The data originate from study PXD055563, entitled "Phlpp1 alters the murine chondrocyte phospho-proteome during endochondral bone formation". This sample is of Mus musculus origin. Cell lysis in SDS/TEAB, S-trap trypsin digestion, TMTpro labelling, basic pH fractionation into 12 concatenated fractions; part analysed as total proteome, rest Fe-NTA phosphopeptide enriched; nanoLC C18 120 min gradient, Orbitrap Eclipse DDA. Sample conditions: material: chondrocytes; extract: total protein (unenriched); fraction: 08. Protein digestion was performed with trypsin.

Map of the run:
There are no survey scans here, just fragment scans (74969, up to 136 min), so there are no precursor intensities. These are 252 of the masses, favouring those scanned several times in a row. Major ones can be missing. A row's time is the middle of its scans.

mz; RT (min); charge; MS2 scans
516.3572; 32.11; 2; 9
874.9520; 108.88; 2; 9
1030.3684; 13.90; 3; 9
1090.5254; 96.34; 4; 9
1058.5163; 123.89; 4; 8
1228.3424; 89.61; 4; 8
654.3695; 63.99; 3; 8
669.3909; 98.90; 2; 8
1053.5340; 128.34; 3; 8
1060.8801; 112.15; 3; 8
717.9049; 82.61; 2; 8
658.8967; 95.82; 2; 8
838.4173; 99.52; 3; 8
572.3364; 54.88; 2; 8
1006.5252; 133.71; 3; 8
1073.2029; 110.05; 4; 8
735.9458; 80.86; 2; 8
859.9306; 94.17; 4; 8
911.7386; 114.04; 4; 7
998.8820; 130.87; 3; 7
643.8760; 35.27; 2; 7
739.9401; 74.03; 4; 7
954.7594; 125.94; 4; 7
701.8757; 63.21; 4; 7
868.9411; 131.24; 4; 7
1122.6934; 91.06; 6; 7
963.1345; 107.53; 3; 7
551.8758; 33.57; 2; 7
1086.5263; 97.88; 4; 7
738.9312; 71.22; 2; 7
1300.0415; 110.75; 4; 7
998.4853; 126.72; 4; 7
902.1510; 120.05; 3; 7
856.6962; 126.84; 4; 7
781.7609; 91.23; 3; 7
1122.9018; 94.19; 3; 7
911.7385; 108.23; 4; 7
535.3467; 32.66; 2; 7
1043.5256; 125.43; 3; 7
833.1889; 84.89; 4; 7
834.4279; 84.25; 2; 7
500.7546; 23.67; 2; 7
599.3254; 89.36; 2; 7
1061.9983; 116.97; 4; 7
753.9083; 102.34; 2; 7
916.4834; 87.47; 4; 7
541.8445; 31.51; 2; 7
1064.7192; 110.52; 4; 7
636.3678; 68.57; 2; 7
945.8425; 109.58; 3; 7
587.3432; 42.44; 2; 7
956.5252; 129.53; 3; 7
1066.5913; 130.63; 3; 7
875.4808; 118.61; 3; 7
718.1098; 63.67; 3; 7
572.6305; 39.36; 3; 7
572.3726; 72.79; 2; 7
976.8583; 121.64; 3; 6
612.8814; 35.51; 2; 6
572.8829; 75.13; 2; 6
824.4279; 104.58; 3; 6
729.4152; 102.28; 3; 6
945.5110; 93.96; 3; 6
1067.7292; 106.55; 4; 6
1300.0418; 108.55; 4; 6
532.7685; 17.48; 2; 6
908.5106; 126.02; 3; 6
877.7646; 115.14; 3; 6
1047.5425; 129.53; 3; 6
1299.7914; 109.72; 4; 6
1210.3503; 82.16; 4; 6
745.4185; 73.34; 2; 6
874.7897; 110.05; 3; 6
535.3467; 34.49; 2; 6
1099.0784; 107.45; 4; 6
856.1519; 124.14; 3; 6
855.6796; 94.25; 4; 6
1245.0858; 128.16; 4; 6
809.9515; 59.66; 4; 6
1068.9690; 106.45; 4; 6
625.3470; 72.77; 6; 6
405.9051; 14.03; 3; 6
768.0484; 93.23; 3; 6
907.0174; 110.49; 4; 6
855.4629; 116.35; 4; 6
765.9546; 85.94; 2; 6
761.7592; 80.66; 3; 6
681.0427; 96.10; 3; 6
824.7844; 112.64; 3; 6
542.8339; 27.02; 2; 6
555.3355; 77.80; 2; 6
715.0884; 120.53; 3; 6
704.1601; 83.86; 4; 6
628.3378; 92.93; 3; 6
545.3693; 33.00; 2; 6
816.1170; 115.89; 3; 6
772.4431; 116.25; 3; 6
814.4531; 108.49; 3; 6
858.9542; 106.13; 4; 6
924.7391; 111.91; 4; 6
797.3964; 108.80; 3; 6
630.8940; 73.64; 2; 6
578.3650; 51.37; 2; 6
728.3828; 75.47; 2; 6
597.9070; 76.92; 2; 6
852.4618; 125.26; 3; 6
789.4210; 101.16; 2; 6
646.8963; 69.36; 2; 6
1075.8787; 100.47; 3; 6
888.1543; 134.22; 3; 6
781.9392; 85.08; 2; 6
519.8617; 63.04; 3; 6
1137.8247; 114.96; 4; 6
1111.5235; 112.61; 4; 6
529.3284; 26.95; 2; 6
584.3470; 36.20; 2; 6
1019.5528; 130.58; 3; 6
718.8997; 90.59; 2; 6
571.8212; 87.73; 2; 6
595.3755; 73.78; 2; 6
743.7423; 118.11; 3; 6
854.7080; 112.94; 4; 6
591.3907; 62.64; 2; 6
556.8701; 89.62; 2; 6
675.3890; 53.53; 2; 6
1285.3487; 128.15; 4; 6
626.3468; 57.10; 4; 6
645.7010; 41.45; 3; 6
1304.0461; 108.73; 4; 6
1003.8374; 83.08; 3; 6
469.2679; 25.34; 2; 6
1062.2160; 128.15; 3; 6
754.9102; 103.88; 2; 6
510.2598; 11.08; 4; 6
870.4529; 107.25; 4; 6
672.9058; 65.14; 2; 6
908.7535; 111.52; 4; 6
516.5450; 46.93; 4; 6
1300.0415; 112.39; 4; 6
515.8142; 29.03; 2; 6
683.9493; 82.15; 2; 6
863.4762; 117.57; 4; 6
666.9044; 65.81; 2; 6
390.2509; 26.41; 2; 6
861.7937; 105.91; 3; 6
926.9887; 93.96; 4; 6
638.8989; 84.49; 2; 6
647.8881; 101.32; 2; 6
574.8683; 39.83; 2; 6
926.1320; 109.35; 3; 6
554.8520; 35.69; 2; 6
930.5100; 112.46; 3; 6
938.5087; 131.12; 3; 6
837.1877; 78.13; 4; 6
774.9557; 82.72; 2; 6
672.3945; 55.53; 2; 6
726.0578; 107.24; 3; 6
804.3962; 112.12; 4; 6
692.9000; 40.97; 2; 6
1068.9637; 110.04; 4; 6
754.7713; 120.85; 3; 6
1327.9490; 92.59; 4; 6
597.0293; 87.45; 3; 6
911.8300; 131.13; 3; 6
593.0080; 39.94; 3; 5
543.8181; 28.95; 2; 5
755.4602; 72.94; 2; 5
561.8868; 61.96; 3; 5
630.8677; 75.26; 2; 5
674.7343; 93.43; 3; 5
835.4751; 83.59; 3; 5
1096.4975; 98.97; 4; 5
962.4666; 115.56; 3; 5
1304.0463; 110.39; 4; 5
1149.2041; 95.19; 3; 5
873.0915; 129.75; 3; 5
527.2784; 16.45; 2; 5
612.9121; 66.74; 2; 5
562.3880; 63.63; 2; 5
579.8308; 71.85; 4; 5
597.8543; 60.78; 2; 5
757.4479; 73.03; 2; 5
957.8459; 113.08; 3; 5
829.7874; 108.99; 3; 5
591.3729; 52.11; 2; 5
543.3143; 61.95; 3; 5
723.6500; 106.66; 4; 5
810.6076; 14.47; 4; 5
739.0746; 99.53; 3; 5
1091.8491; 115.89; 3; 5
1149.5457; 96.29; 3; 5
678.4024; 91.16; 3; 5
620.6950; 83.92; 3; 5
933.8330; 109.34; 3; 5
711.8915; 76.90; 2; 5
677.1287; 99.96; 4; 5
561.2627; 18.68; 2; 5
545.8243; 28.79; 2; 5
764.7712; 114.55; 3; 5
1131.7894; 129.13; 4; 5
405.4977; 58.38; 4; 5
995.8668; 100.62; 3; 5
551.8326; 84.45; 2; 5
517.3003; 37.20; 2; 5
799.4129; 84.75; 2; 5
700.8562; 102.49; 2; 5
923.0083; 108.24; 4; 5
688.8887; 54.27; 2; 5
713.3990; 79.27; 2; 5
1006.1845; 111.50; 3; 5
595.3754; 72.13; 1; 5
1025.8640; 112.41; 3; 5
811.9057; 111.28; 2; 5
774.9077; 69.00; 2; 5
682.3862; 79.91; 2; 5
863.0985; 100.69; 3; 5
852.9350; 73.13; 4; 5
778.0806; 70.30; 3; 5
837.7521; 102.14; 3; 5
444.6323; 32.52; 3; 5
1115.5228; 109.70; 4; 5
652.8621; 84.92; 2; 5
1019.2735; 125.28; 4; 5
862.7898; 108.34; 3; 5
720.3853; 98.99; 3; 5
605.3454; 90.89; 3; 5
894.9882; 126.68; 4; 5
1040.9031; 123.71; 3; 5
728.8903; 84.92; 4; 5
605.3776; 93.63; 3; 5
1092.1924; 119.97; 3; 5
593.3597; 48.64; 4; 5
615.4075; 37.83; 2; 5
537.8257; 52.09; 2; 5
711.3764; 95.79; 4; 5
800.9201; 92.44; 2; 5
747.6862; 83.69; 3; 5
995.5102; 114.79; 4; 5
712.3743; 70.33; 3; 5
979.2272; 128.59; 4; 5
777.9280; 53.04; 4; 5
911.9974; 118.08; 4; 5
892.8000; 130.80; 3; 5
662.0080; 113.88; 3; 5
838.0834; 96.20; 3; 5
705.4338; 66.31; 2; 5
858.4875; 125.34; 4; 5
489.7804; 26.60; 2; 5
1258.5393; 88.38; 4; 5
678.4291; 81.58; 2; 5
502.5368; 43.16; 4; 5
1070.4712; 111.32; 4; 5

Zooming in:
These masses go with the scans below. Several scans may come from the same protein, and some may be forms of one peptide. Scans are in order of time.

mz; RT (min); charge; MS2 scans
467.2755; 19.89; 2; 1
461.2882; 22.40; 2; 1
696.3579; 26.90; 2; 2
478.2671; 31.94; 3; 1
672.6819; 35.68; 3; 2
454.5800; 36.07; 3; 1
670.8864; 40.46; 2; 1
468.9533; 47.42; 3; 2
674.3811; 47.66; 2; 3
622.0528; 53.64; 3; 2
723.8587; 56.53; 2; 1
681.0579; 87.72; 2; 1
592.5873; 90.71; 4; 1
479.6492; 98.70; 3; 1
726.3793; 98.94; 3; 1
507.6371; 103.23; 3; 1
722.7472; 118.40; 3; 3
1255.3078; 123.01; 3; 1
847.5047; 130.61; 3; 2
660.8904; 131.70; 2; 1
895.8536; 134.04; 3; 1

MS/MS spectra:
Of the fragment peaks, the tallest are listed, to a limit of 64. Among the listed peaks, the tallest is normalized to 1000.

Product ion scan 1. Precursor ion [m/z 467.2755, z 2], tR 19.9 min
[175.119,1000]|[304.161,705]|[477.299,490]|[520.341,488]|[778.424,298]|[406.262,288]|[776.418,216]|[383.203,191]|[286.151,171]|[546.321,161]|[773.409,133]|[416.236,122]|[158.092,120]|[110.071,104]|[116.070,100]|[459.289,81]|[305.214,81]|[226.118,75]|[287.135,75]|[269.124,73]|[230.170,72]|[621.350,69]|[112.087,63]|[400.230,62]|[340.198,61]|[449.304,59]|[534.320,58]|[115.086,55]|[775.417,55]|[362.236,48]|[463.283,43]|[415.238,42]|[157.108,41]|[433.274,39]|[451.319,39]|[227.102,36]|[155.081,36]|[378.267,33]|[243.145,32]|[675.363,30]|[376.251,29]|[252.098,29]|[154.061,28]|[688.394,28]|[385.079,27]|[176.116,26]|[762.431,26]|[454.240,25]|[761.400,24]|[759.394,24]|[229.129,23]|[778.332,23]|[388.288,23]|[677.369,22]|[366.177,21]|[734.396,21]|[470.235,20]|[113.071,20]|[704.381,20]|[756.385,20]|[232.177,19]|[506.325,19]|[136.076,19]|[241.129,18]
Interpreted peaks: 112.087: imm R-NH3, 157.108: y1-H2O, 158.092: y1-NH3, 175.119: y1, 226.118: internal APG, 229.129: y2-NH3, 286.151: y3-NH3, 305.214: intact tag, 362.236: b1, 383.203: y4-NH3, 400.230: y4, 454.240: y5-NH3, 463.283: b2, 506.325: a3, 534.320: b3, 688.394: b5
Hits:
1. [+304.2071]-GTAPGAR, probability 45%

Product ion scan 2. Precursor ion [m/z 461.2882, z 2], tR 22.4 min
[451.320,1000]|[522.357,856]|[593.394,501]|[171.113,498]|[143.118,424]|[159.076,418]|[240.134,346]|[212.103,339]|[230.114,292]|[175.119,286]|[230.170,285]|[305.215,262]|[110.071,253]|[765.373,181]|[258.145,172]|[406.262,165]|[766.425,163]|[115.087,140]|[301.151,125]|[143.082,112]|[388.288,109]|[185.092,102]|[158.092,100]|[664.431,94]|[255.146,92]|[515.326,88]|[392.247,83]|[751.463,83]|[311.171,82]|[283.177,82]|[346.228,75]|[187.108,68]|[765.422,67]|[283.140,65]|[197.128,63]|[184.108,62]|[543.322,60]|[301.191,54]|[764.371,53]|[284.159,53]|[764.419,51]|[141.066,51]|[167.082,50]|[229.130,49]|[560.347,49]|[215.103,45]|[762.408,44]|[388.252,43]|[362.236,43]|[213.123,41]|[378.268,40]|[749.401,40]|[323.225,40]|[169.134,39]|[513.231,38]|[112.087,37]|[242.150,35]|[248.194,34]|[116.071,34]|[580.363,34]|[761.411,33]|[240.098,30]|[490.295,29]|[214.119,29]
Interpreted peaks: 115.087: internal AA-CO, 141.066: internal AS-H2O, 143.082: internal AA, 143.118: a2, 159.076: internal AS, 171.113: b2, 212.103: internal ASA-H2O, 214.119: internal AAA, 230.114: internal ASA, 240.134: b3-H2O, 258.145: b3, 301.151: internal ASAA, 305.215: intact tag, 311.171: b4-H2O, 451.320: y1, 522.357: y2, 593.394: y3, 664.431: y4, 751.463: y5
Hits:
1. VASAAAK[+304.2071], probability 98%

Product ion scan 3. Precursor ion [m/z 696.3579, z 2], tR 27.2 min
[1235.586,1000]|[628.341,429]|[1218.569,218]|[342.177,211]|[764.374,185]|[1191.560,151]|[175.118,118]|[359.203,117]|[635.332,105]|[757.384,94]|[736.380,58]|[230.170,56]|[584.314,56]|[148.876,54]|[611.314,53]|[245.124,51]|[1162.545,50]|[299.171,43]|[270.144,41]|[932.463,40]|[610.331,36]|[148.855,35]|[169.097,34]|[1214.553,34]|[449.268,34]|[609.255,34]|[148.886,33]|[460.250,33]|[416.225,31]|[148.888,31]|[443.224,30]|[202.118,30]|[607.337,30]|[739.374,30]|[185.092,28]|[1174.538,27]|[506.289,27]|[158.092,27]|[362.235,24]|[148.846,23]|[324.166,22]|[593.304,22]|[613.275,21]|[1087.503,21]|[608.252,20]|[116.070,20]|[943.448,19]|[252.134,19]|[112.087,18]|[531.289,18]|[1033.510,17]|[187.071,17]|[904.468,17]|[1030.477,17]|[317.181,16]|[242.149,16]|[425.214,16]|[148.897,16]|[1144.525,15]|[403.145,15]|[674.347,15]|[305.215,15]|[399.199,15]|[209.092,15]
Interpreted peaks: 112.087: imm R-NH3, 158.092: y1-NH3, 169.097: internal PA, 175.118: y1, 185.092: internal PS, 187.071: internal GE, 245.124: y2-NH3, 252.134: internal PAT-H2O, 270.144: internal PAT, 305.215: intact tag, 342.177: y3-NH3, 359.203: y3, 362.235: b1, 403.145: internal SGEE, 443.224: y4-NH3, 449.268: b2, 460.250: y4, 506.289: b3, 531.289: y5, 607.337: a4, 610.331: y6-H2O, 611.314: y6-NH3, 628.341: y6, 635.332: b4, 736.380: a5, 739.374: y7-H2O, 757.384: y7, 764.374: b5, 904.468: a7, 932.463: b7, 943.448: y9, 1030.477: y10, 1033.510: b8
Hits:
1. [+304.2071]-GSGEEPATPSR, probability 99%

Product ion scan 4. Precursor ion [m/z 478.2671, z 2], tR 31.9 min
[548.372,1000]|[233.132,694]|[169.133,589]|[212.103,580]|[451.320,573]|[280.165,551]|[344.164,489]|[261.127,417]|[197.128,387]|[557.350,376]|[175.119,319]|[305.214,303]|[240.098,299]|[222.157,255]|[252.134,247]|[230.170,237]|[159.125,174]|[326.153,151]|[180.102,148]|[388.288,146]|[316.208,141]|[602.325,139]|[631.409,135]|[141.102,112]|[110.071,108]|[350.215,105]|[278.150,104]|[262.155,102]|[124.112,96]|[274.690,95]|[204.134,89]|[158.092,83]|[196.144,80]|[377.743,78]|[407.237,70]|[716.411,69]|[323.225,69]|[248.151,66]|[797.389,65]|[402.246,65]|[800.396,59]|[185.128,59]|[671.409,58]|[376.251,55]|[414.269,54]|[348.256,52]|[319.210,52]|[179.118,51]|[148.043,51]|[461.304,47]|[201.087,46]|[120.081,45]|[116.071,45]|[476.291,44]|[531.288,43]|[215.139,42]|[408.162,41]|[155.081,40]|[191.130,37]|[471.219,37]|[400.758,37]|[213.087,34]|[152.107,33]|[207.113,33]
Interpreted peaks: none made
Hits: unassigned

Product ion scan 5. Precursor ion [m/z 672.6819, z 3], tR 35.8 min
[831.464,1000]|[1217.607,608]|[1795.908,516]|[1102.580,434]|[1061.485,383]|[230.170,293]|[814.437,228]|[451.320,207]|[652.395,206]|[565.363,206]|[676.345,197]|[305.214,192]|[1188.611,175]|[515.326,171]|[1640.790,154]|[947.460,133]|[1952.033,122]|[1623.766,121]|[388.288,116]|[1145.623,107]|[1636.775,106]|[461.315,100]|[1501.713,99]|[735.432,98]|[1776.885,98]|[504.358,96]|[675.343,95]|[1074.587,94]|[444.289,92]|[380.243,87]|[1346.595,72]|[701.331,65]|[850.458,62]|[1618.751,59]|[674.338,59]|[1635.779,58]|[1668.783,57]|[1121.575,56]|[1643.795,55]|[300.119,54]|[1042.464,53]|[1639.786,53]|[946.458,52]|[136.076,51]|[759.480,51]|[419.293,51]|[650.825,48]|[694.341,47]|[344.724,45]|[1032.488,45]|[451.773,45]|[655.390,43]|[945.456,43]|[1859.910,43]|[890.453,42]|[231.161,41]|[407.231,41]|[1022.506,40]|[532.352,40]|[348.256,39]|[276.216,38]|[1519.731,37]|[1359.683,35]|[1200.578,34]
Interpreted peaks: 231.161: b1²⁺, 300.119: internal PSD, 305.214: intact tag, 407.231: b5-H2O²⁺, 451.320: y1, 461.315: b1, 504.358: a2, 515.326: b2-NH3, 532.352: b2, 565.363: y2, 652.395: y3, 735.432: y4-CH4SO, 814.437: b5-NH3, 831.464: b5, 850.458: y5-CH4SO, 1022.506: y7-CH4SO, 1074.587: a8, 1102.580: b8, 1121.575: y8-CH4SO, 1200.578: b9-NH3, 1217.607: b9, 1501.713: b12-CH4SO
Hits:
1. [+304.2071]-RAPSDVGDDM[+15.9949]SNK[+304.2071], probability 99%

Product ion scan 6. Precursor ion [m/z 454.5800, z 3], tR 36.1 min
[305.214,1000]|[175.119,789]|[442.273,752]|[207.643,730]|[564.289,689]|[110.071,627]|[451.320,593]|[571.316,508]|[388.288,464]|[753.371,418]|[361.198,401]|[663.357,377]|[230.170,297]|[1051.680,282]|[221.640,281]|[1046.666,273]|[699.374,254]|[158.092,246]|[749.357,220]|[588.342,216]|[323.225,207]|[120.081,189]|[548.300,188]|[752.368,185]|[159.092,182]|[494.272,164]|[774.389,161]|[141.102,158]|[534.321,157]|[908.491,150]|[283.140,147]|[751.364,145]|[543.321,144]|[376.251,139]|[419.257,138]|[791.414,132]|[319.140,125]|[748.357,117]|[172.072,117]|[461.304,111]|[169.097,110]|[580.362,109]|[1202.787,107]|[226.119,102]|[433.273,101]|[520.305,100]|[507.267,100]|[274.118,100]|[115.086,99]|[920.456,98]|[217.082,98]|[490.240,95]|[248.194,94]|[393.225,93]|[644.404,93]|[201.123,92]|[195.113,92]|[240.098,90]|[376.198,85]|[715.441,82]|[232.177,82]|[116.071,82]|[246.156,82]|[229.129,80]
Interpreted peaks: 110.071: imm H, 120.081: imm F, 158.092: y1-NH3, 175.119: y1, 221.640: b1²⁺, 229.129: y2-NH3, 246.156: y2, 305.214: intact tag, 319.140: internal GNF, 376.198: y3-NH3, 393.225: y3, 442.273: b1, 490.240: y4-NH3, 507.267: y4, 543.321: a2, 564.289: y5, 571.316: b2, 663.357: y6, 699.374: b3, 774.389: y7-NH3, 791.414: y7, 920.456: y8
Hits:
1. [+304.2071]-HEQVGNFAR, probability 99%

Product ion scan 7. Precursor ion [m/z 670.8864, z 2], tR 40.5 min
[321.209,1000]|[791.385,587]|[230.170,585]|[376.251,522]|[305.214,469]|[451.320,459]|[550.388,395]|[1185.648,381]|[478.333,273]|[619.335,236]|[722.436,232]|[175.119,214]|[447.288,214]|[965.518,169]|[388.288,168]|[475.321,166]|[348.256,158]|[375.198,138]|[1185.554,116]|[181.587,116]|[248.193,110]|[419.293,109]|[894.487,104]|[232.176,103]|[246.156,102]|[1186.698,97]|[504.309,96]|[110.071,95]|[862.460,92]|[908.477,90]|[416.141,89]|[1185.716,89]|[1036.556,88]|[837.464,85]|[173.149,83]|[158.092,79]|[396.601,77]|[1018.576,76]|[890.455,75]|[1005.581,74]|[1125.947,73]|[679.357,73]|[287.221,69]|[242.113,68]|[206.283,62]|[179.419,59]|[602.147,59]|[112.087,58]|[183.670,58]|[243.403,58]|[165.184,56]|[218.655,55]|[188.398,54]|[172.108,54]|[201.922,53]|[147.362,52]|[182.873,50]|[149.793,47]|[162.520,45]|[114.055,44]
Interpreted peaks: 305.214: intact tag, 348.256: a1, 376.251: b1, 419.293: a2, 447.288: b2, 451.320: y1, 504.309: b3, 550.388: y2, 619.335: b4, 722.436: y4, 791.385: b6, 837.464: y5, 862.460: a7, 890.455: b7, 894.487: y6, 965.518: y7
Hits:
1. [+304.2071]-AAGDGDVK[+304.2071], probability 99%

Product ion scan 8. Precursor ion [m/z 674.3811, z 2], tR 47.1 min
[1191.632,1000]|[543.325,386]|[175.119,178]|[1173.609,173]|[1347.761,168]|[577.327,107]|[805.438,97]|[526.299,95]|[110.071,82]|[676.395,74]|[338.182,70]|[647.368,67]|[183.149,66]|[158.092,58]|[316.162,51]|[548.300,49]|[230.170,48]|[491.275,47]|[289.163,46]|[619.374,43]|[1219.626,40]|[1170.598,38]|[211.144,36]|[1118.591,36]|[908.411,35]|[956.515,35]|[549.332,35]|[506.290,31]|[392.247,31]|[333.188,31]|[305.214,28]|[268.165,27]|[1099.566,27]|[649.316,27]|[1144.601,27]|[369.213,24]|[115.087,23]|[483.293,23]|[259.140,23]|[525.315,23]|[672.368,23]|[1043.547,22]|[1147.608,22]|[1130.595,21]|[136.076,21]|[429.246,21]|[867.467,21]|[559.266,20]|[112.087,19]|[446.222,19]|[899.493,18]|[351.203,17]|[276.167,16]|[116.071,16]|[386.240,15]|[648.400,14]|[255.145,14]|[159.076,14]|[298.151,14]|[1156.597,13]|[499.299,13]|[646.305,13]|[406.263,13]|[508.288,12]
Interpreted peaks: 112.087: imm R-NH3, 158.092: y1-NH3, 175.119: y1, 259.140: y2-NH3, 268.165: internal PLG, 276.167: y2, 305.214: intact tag, 316.162: y3-NH3, 333.188: y3, 369.213: internal PLGT, 392.247: b1, 429.246: y4-NH3, 506.290: b3, 525.315: y5-H2O, 526.299: y5-NH3, 543.325: y5, 549.332: a4, 577.327: b4, 648.400: a5, 672.368: y6, 676.395: b5, 805.438: b6, 899.493: y9, 956.515: y10, 1347.761: parent
Hits:
1. [+304.2071]-SGGAVEPLGTR, probability 99%

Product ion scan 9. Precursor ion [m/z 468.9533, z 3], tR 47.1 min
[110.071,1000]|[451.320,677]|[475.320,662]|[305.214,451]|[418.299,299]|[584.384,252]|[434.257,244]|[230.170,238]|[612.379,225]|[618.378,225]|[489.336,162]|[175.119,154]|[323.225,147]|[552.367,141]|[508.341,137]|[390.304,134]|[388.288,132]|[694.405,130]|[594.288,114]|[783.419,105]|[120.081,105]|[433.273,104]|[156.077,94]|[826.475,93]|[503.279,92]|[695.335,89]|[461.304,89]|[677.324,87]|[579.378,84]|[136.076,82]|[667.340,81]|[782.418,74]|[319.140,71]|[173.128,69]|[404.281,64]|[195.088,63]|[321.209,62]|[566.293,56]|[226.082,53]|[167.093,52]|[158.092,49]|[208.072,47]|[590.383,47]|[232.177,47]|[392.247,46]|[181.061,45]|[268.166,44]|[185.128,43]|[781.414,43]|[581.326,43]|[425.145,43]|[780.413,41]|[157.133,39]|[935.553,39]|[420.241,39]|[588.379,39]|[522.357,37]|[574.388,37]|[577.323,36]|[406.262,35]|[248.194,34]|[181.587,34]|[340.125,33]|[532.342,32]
Interpreted peaks: 110.071: imm H, 305.214: intact tag, 404.281: b1, 451.320: y1, 475.320: b2, 579.378: y2, 584.384: a3, 612.379: b3, 694.405: y3, 826.475: b5
Hits:
1. [+304.2071]-VAHVDQK[+304.2071], probability 95%

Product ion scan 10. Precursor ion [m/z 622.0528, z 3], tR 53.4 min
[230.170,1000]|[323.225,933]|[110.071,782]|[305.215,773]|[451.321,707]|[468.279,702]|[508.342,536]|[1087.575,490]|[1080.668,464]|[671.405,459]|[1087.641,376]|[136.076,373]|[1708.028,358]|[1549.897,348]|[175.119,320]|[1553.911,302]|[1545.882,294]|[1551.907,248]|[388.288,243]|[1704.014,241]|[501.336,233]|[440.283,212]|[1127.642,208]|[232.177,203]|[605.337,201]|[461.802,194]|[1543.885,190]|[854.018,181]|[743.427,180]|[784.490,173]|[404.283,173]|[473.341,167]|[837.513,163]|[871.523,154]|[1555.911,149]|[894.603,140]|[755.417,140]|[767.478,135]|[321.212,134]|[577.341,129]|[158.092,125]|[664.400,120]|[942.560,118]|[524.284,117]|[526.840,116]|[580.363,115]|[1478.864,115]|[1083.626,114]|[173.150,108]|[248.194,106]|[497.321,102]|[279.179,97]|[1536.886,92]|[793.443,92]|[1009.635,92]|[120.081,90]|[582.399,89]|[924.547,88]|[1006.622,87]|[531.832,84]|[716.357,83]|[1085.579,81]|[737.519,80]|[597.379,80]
Interpreted peaks: 136.076: imm Y, 305.215: intact tag, 451.321: y1, 461.802: b3²⁺, 497.321: b4²⁺, 508.342: y2, 531.832: b5-H2O²⁺, 597.379: b6²⁺, 671.405: y3, 737.519: b1, 784.490: y4, 871.523: y5, 894.603: a3, 924.547: y6-H2O, 942.560: y6, 1080.668: b5, 1127.642: y8
Hits:
1. [+304.2071]-K[+304.2071]GQASLYGK[+304.2071], probability 99%

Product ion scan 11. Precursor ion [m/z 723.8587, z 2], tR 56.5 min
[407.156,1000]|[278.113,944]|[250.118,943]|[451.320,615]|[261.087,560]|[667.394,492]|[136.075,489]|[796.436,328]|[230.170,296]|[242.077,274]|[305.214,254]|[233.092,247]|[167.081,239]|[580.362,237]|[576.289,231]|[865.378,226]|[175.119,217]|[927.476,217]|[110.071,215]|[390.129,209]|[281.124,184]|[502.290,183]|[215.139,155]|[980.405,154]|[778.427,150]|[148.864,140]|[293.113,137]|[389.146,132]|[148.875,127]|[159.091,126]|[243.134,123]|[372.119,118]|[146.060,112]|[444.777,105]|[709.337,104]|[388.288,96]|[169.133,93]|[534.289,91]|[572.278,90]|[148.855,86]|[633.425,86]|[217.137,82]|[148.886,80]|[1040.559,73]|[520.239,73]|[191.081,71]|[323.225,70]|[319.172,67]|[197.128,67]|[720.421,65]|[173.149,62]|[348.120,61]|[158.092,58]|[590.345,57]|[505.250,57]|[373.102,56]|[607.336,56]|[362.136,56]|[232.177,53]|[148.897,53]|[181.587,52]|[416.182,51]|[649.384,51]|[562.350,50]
Interpreted peaks: 136.075: imm Y, 215.139: internal EL-CO, 243.134: internal EL, 250.118: a2, 261.087: b2-NH3, 278.113: b2, 293.113: internal YE, 305.214: intact tag, 348.120: internal MES, 389.146: b3-H2O, 390.129: b3-NH3, 407.156: b3, 451.320: y1, 520.239: b4, 562.350: y2-H2O, 580.362: y2, 649.384: y3-H2O, 667.394: y3, 778.427: y4-H2O, 796.436: y4, 927.476: y5, 1040.559: y6
Hits:
1. NYELMESEK[+304.2071], probability 99%

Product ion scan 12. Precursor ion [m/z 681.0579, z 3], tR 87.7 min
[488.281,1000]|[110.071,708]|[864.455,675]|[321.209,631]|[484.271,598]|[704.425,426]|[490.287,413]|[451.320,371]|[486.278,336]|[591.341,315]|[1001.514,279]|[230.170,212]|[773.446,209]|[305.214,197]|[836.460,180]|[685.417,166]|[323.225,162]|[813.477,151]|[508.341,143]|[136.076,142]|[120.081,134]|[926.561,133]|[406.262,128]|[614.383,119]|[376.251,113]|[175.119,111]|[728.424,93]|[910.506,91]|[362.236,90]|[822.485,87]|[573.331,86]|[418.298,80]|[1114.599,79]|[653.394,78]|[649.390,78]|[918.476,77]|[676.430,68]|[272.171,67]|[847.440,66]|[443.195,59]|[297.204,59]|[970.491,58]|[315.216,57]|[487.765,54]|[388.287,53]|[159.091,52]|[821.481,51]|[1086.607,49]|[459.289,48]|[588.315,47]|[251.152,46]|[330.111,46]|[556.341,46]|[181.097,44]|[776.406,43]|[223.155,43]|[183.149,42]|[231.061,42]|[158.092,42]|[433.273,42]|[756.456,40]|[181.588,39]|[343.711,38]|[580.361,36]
Interpreted peaks: 110.071: imm H, 136.076: imm Y, 223.155: internal HI-CO, 251.152: internal HI, 305.214: intact tag, 376.251: b1, 433.273: b2, 451.320: y1, 573.331: b4-H2O, 591.341: b4, 614.383: y2, 676.430: a5, 685.417: y3, 704.425: b5, 756.456: y4, 813.477: y5, 836.460: a6, 864.455: b6, 926.561: y6, 1001.514: b7, 1086.607: a8, 1114.599: b8
Hits:
1. [+304.2071]-AGGTLC[+57.0215]HILGAAYK[+304.2071] with an M+1 precursor, probability 99%

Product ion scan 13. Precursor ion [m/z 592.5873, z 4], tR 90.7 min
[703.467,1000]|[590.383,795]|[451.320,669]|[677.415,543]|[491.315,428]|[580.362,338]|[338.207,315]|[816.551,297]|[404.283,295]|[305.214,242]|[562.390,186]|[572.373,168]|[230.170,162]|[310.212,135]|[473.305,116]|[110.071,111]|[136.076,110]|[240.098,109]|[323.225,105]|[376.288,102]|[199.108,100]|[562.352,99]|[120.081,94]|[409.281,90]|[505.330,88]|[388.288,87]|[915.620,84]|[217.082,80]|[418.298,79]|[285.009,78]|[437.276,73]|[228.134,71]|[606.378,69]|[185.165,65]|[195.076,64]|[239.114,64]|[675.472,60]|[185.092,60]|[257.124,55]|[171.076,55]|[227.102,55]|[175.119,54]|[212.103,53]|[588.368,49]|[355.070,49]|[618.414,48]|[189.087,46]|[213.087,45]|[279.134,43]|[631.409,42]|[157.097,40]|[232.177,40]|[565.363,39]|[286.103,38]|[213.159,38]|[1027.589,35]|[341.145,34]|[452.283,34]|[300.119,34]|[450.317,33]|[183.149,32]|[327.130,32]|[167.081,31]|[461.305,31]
Interpreted peaks: 171.076: internal TS-H2O, 185.092: internal DP-CO, 185.165: internal VL-CO, 189.087: internal TS, 199.108: internal PE-CO, 213.087: internal DP, 213.159: internal VL, 217.082: internal TD, 227.102: internal PE, 228.134: internal VQ, 257.124: internal QQ, 300.119: internal SDP, 305.214: intact tag, 376.288: a1, 404.283: b1, 451.320: y1, 473.305: b2-H2O, 491.315: b2, 562.352: y2-H2O, 562.390: a3, 572.373: b3-H2O, 580.362: y2, 590.383: b3, 675.472: a4, 677.415: y3, 703.467: b4, 816.551: b5, 915.620: b6
Hits:
1. [+304.2071]-VSVLIVQQTDTSDPEK[+304.2071], probability 99%

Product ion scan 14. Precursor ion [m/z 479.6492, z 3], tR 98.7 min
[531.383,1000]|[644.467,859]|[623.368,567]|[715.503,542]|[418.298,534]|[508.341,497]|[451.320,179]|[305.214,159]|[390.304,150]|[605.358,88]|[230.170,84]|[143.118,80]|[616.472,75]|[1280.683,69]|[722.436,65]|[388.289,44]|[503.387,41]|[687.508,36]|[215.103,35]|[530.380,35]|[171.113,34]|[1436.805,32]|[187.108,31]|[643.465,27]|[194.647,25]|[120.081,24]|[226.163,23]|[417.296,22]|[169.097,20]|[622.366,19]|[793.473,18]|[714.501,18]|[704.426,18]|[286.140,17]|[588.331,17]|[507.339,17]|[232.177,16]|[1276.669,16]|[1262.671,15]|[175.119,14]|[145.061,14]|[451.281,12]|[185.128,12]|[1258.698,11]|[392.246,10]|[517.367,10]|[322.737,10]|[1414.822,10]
Interpreted peaks: 143.118: internal AV-CO, 171.113: internal AV, 185.128: internal LA, 187.108: internal VN[+0.9840]-CO, 215.103: internal VN[+0.9840], 226.163: y1²⁺, 286.140: internal AVN[+0.9840], 305.214: intact tag, 390.304: a1, 418.298: b1, 451.320: y1, 503.387: a2, 508.341: y2, 531.383: b2, 605.358: y3-H2O, 616.472: a3, 623.368: y3, 644.467: b3, 687.508: a4, 704.426: y4-H2O, 715.503: b4, 722.436: y4, 793.473: y5
Hits:
1. [+304.2071]-ILLAVN[+0.9840]GK[+304.2071], probability 50%
2. [+304.2071]-IILAVN[+0.9840]GK[+304.2071], probability 50%

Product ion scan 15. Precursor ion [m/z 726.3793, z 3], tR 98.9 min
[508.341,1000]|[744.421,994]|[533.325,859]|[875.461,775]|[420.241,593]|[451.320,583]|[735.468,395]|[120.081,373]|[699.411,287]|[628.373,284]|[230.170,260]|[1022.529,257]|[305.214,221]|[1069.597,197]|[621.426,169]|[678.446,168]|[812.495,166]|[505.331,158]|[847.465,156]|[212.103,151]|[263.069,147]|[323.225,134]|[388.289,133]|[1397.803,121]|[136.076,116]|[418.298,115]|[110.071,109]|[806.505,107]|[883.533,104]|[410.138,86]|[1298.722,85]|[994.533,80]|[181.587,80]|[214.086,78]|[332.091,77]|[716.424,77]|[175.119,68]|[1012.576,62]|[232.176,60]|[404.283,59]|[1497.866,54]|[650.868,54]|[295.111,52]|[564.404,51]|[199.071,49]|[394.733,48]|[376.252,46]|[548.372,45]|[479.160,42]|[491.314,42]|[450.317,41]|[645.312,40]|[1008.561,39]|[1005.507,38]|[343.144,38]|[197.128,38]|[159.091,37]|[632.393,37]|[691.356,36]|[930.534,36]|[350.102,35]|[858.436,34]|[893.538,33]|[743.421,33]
Interpreted peaks: 120.081: imm F, 212.103: internal PN, 263.069: internal M[+15.9949]D, 295.111: internal FM[+15.9949], 305.214: intact tag, 332.091: internal M[+15.9949]DS-H2O, 343.144: internal PNM, 350.102: internal M[+15.9949]DS, 410.138: internal FM[+15.9949]D, 420.241: b1, 451.320: y1, 491.314: y2-NH3, 505.331: a2, 508.341: y2, 533.325: b2, 621.426: y3, 678.446: y4, 716.424: a4, 735.468: y5, 744.421: b4, 806.505: y6, 847.465: a5, 858.436: b5-NH3, 875.461: b5, 893.538: y7, 994.533: a6, 1005.507: b6-NH3, 1008.561: y8, 1022.529: b6
Hits:
1. [+304.2071]-DIPNMFM[+15.9949]DSAGGLGK[+304.2071], probability 99%

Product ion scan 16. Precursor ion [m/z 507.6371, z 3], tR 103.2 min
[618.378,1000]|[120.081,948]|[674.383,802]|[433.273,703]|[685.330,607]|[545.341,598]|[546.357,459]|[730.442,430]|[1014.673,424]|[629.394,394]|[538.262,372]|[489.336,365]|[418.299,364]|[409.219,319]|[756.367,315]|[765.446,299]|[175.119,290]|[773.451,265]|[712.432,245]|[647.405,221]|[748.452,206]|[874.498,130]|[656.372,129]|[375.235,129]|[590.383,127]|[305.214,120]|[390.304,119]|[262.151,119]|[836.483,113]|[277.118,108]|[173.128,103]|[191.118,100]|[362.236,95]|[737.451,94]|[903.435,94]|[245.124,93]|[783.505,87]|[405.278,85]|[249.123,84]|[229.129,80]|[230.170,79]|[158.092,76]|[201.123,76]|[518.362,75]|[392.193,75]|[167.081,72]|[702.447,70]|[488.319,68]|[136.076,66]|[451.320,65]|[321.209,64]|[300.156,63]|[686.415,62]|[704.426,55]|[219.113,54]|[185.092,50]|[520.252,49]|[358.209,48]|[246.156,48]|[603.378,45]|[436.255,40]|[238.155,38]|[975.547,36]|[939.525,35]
Interpreted peaks: 158.092: y1-NH3, 173.128: internal TV-CO, 175.119: y1, 201.123: internal TV, 245.124: y2-NH3, 262.151: y2, 300.156: internal EGL, 305.214: intact tag, 358.209: y3-NH3, 362.236: b1, 375.235: y3, 405.278: a2, 433.273: b2, 488.319: y4, 518.362: a3, 545.341: y5, 546.357: b3, 629.394: b4-H2O, 647.405: b4, 656.372: y6-H2O, 674.383: y6, 730.442: b5-H2O, 748.452: b5, 773.451: y7, 874.498: y8, 975.547: y9
Hits:
1. [+304.2071]-GALTTVEGLISR, probability 99%

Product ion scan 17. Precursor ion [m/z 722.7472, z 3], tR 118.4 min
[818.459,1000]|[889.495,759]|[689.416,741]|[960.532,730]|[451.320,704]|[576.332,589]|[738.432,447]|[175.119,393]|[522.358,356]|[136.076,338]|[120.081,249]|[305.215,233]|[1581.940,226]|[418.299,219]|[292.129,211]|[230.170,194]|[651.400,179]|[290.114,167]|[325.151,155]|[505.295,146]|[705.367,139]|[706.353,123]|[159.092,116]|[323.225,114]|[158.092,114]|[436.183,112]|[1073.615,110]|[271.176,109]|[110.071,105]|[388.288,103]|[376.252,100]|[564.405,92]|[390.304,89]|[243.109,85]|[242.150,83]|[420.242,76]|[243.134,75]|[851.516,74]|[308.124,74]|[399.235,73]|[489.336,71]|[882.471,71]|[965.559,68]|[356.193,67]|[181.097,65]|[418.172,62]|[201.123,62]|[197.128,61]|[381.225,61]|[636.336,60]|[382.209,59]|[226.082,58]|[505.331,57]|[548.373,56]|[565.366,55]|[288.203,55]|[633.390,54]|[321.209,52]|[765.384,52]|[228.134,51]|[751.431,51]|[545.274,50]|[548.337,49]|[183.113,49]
Interpreted peaks: 183.113: internal LS-H2O, 201.123: internal LS, 228.134: internal NL, 242.150: internal IQ, 243.109: internal QN, 243.134: internal LE, 305.215: intact tag, 356.193: internal IQN, 376.252: b1, 451.320: y1, 505.295: b2, 505.331: y2-NH3, 522.358: y2, 548.337: a3, 576.332: b3, 633.390: y3-H2O, 651.400: y3, 689.416: b4, 738.432: y4, 818.459: b5, 851.516: y5, 889.495: b6, 960.532: b7, 965.559: y6, 1073.615: b8
Hits:
1. [+304.2071]-AEALEAAIQNLSEAK[+304.2071], probability 99%

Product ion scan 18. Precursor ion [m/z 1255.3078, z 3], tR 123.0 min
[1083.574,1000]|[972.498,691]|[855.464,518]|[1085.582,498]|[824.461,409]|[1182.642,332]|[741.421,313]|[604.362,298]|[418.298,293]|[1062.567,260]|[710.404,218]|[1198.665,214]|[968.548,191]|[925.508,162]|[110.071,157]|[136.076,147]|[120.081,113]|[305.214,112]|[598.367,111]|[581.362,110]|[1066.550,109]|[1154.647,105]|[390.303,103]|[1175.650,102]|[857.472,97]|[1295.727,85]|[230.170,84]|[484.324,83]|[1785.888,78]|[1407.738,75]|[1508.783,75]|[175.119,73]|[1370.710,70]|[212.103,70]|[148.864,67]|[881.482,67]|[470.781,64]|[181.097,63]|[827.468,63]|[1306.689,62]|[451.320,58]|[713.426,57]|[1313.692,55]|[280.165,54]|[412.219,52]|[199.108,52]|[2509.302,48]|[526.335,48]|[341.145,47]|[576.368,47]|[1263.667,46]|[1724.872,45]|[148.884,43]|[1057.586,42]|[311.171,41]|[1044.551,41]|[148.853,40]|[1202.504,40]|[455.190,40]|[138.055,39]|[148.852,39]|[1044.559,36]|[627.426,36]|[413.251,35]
Interpreted peaks: 110.071: imm H, 120.081: imm F, 136.076: imm Y, 175.119: y1, 181.097: internal PT-H2O, 199.108: internal PT, 212.103: internal NP, 305.214: intact tag, 311.171: internal NPV, 341.145: internal PEN, 390.303: a1, 412.219: internal PTVN, 418.298: b1, 484.324: y4, 581.362: b2, 598.367: y5, 710.404: b3, 824.461: y7, 857.472: b4, 925.508: y8, 972.498: b5, 1044.559: y9-H2O, 1057.586: a6, 1062.567: y9, 1085.582: b6, 1175.650: y10, 1198.665: b7, 1306.689: y11, 1313.692: b8, 1370.710: b9, 1407.738: y12, 1508.783: y13, 1785.888: y15
Hits:
1. [+304.2071]-LYEFDLIN[+0.9840]GYFPTVNYTTMIHTPENPVIR with an M+1 precursor, probability 90%

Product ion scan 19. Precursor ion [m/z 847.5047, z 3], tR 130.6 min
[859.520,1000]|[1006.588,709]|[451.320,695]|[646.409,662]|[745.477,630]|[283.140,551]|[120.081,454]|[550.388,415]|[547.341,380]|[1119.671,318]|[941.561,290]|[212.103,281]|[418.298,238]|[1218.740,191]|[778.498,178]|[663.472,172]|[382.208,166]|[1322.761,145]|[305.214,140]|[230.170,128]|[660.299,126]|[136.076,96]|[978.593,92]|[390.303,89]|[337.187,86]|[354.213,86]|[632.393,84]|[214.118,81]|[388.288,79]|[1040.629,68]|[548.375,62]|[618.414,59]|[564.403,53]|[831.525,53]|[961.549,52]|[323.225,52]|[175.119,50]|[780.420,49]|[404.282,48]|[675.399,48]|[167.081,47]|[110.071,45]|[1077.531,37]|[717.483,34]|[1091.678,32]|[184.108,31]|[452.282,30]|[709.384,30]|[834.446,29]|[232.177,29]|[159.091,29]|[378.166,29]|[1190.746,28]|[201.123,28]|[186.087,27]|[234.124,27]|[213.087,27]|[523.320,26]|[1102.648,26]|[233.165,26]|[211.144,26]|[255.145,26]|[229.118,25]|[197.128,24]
Interpreted peaks: 120.081: imm F, 136.076: imm Y, 184.108: internal PN-CO, 186.087: internal NA, 197.128: internal VP, 201.123: internal EV-CO, 212.103: internal PN, 214.118: internal VN, 229.118: internal EV, 283.140: internal PNA, 305.214: intact tag, 378.166: internal VYD, 382.208: internal VPNA, 390.303: a1, 418.298: b1, 451.320: y1, 547.341: b2, 550.388: y2, 618.414: a3, 646.409: b3, 660.299: internal PNAVYD, 663.472: y3, 717.483: a4, 745.477: b4, 778.498: y4, 831.525: a5, 859.520: b5, 941.561: y5, 978.593: a6, 1006.588: b6, 1040.629: y6, 1091.678: a7, 1102.648: b7-NH3, 1119.671: b7, 1190.746: a8, 1218.740: b8, 1322.761: y9
Hits:
1. [+304.2071]-IEVVNFLVPNAVYDIVK[+304.2071], probability 99%

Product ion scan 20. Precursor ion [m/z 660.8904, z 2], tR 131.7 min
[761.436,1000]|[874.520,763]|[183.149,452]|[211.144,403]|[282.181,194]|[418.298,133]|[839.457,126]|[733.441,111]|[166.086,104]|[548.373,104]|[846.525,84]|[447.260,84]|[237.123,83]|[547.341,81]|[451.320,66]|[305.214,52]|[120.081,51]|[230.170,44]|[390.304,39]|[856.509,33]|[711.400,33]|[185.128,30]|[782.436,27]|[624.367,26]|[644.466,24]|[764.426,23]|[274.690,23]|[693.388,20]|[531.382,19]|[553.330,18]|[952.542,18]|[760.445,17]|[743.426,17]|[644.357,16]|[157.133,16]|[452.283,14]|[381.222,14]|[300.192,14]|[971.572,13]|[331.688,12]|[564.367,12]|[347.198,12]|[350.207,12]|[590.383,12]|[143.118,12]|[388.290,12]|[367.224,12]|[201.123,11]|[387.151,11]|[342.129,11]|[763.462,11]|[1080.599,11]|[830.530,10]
Interpreted peaks: 120.081: imm F, 157.133: internal LA-CO, 166.086: y1, 183.149: internal LP-CO, 185.128: internal LA, 211.144: internal LP, 237.123: y2, 282.181: internal PLA, 305.214: intact tag, 350.207: y3, 390.304: a1, 418.298: b1, 447.260: y4, 547.341: b2, 644.357: b3-H2O, 733.441: a4, 743.426: b4-H2O, 761.436: b4, 846.525: a5, 856.509: b5-H2O, 874.520: b5, 971.572: b6
Hits:
1. [+304.2071]-LEDVLPLAF, probability 99%

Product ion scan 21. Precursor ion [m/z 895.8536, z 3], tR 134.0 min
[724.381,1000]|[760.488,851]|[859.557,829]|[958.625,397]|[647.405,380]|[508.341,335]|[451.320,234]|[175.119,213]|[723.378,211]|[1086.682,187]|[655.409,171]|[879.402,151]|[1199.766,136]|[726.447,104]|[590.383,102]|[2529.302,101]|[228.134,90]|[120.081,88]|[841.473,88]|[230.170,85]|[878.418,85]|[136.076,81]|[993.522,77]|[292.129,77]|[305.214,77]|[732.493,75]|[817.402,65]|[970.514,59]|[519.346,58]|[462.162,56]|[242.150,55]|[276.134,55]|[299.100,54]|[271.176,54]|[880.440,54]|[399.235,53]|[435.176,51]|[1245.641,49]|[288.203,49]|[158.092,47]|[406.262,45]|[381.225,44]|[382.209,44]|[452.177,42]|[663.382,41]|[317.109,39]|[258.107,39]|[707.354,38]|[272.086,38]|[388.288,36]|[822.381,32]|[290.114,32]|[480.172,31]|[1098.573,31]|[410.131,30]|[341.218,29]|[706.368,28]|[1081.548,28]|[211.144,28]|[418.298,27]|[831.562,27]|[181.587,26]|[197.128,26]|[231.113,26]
Interpreted peaks: 120.081: imm F, 228.134: internal VQ, 242.150: internal QL, 258.107: internal QE, 276.134: internal QF, 305.214: intact tag, 341.218: internal VQL, 406.262: b1, 451.320: y1, 508.341: y2, 519.346: b2, 590.383: b3, 647.405: b4, 655.409: y3, 726.447: y4, 732.493: a5, 760.488: b5, 831.562: a6, 841.473: y5, 859.557: b6, 958.625: b7, 970.514: y6, 1081.548: y7-NH3, 1086.682: b8, 1098.573: y7, 1199.766: b9, 1245.641: y8
Hits:
1. [+304.2071]-TLAGLVVQLLQFQEDAFGK[+304.2071], probability 99%

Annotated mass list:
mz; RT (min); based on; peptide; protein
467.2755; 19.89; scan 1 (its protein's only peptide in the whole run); [+304.2071]-GTAPGAR (only a guess); Fam117b, if the peptide is right (rests on one peptide)
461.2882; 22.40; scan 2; VASAAAK[+304.2071]; Smarcc1 (or a close relative)
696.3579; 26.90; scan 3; [+304.2071]-GSGEEPATPSR; Rangap1
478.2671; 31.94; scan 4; unassigned; -
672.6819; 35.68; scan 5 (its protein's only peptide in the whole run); [+304.2071]-RAPSDVGDDM[+15.9949]SNK[+304.2071]; Sdc4 (rests on one peptide)
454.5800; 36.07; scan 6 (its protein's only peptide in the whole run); [+304.2071]-HEQVGNFAR; Eloa (rests on one peptide)
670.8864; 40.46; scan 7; [+304.2071]-AAGDGDVK[+304.2071]; Pgrmc2
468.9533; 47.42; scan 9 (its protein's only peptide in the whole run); [+304.2071]-VAHVDQK[+304.2071]; Kptn (rests on one peptide)
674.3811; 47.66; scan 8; [+304.2071]-SGGAVEPLGTR; Zpr1
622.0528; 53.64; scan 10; [+304.2071]-K[+304.2071]GQASLYGK[+304.2071]; Smarcc1
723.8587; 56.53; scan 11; NYELMESEK[+304.2071]; Erlin2
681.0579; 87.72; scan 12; [+304.2071]-AGGTLC[+57.0215]HILGAAYK[+304.2071] with an M+1 precursor; Smarcc1
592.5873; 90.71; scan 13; [+304.2071]-VSVLIVQQTDTSDPEK[+304.2071]; Rangap1
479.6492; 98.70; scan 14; [+304.2071]-ILLAVN[+0.9840]GK[+304.2071] (I or L uncertain); Pgrmc2 (or a close relative)
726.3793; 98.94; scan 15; [+304.2071]-DIPNMFM[+15.9949]DSAGGLGK[+304.2071]; Erlin2
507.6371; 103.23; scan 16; [+304.2071]-GALTTVEGLISR; Zpr1
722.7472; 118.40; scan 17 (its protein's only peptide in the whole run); [+304.2071]-AEALEAAIQNLSEAK[+304.2071]; Anapc5 (rests on one peptide)
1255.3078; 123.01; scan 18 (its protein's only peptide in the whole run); [+304.2071]-LYEFDLIN[+0.9840]GYFPTVNYTTMIHTPENPVIR with an M+1 precursor; Cyp51a1 (rests on one peptide)
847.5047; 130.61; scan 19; [+304.2071]-IEVVNFLVPNAVYDIVK[+304.2071]; Erlin2
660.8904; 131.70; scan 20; [+304.2071]-LEDVLPLAF; Hp1bp3
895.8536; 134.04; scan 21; [+304.2071]-TLAGLVVQLLQFQEDAFGK[+304.2071]; Smarcc1

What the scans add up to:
- Scans 2, 10, 12 and 21: 4 peptides of SWI/SNF complex subunit SMARCC1 (Smarcc1, P97496). These scans cover residues 75-93, 113-126, 345-353 and 709-715 of its 1104 residues. 1 of the peptides could also come from a close relative.
- Scans 3 and 13: 2 peptides of Ran GTPase-activating protein 1 (Rangap1, P46061). These scans cover residues 404-414 and 455-470 of its 589 residues.
- Scans 7 and 14: 2 peptides of Membrane-associated progesterone receptor component 2 (Pgrmc2, Q80UU9). These scans cover residues 2-9 and 113-120 of its 217 residues. 1 of the peptides could also come from a close relative.
- Scans 8 and 16: 2 peptides of Zinc finger protein ZPR1 (Zpr1, Q62384). These scans cover residues 141-152 and 300-310 of its 459 residues.
- Scans 11, 15 and 19: 3 peptides of Erlin-2 (Erlin2, Q8BFZ9). These scans cover residues 89-105, 182-190 and 300-314 of its 340 residues.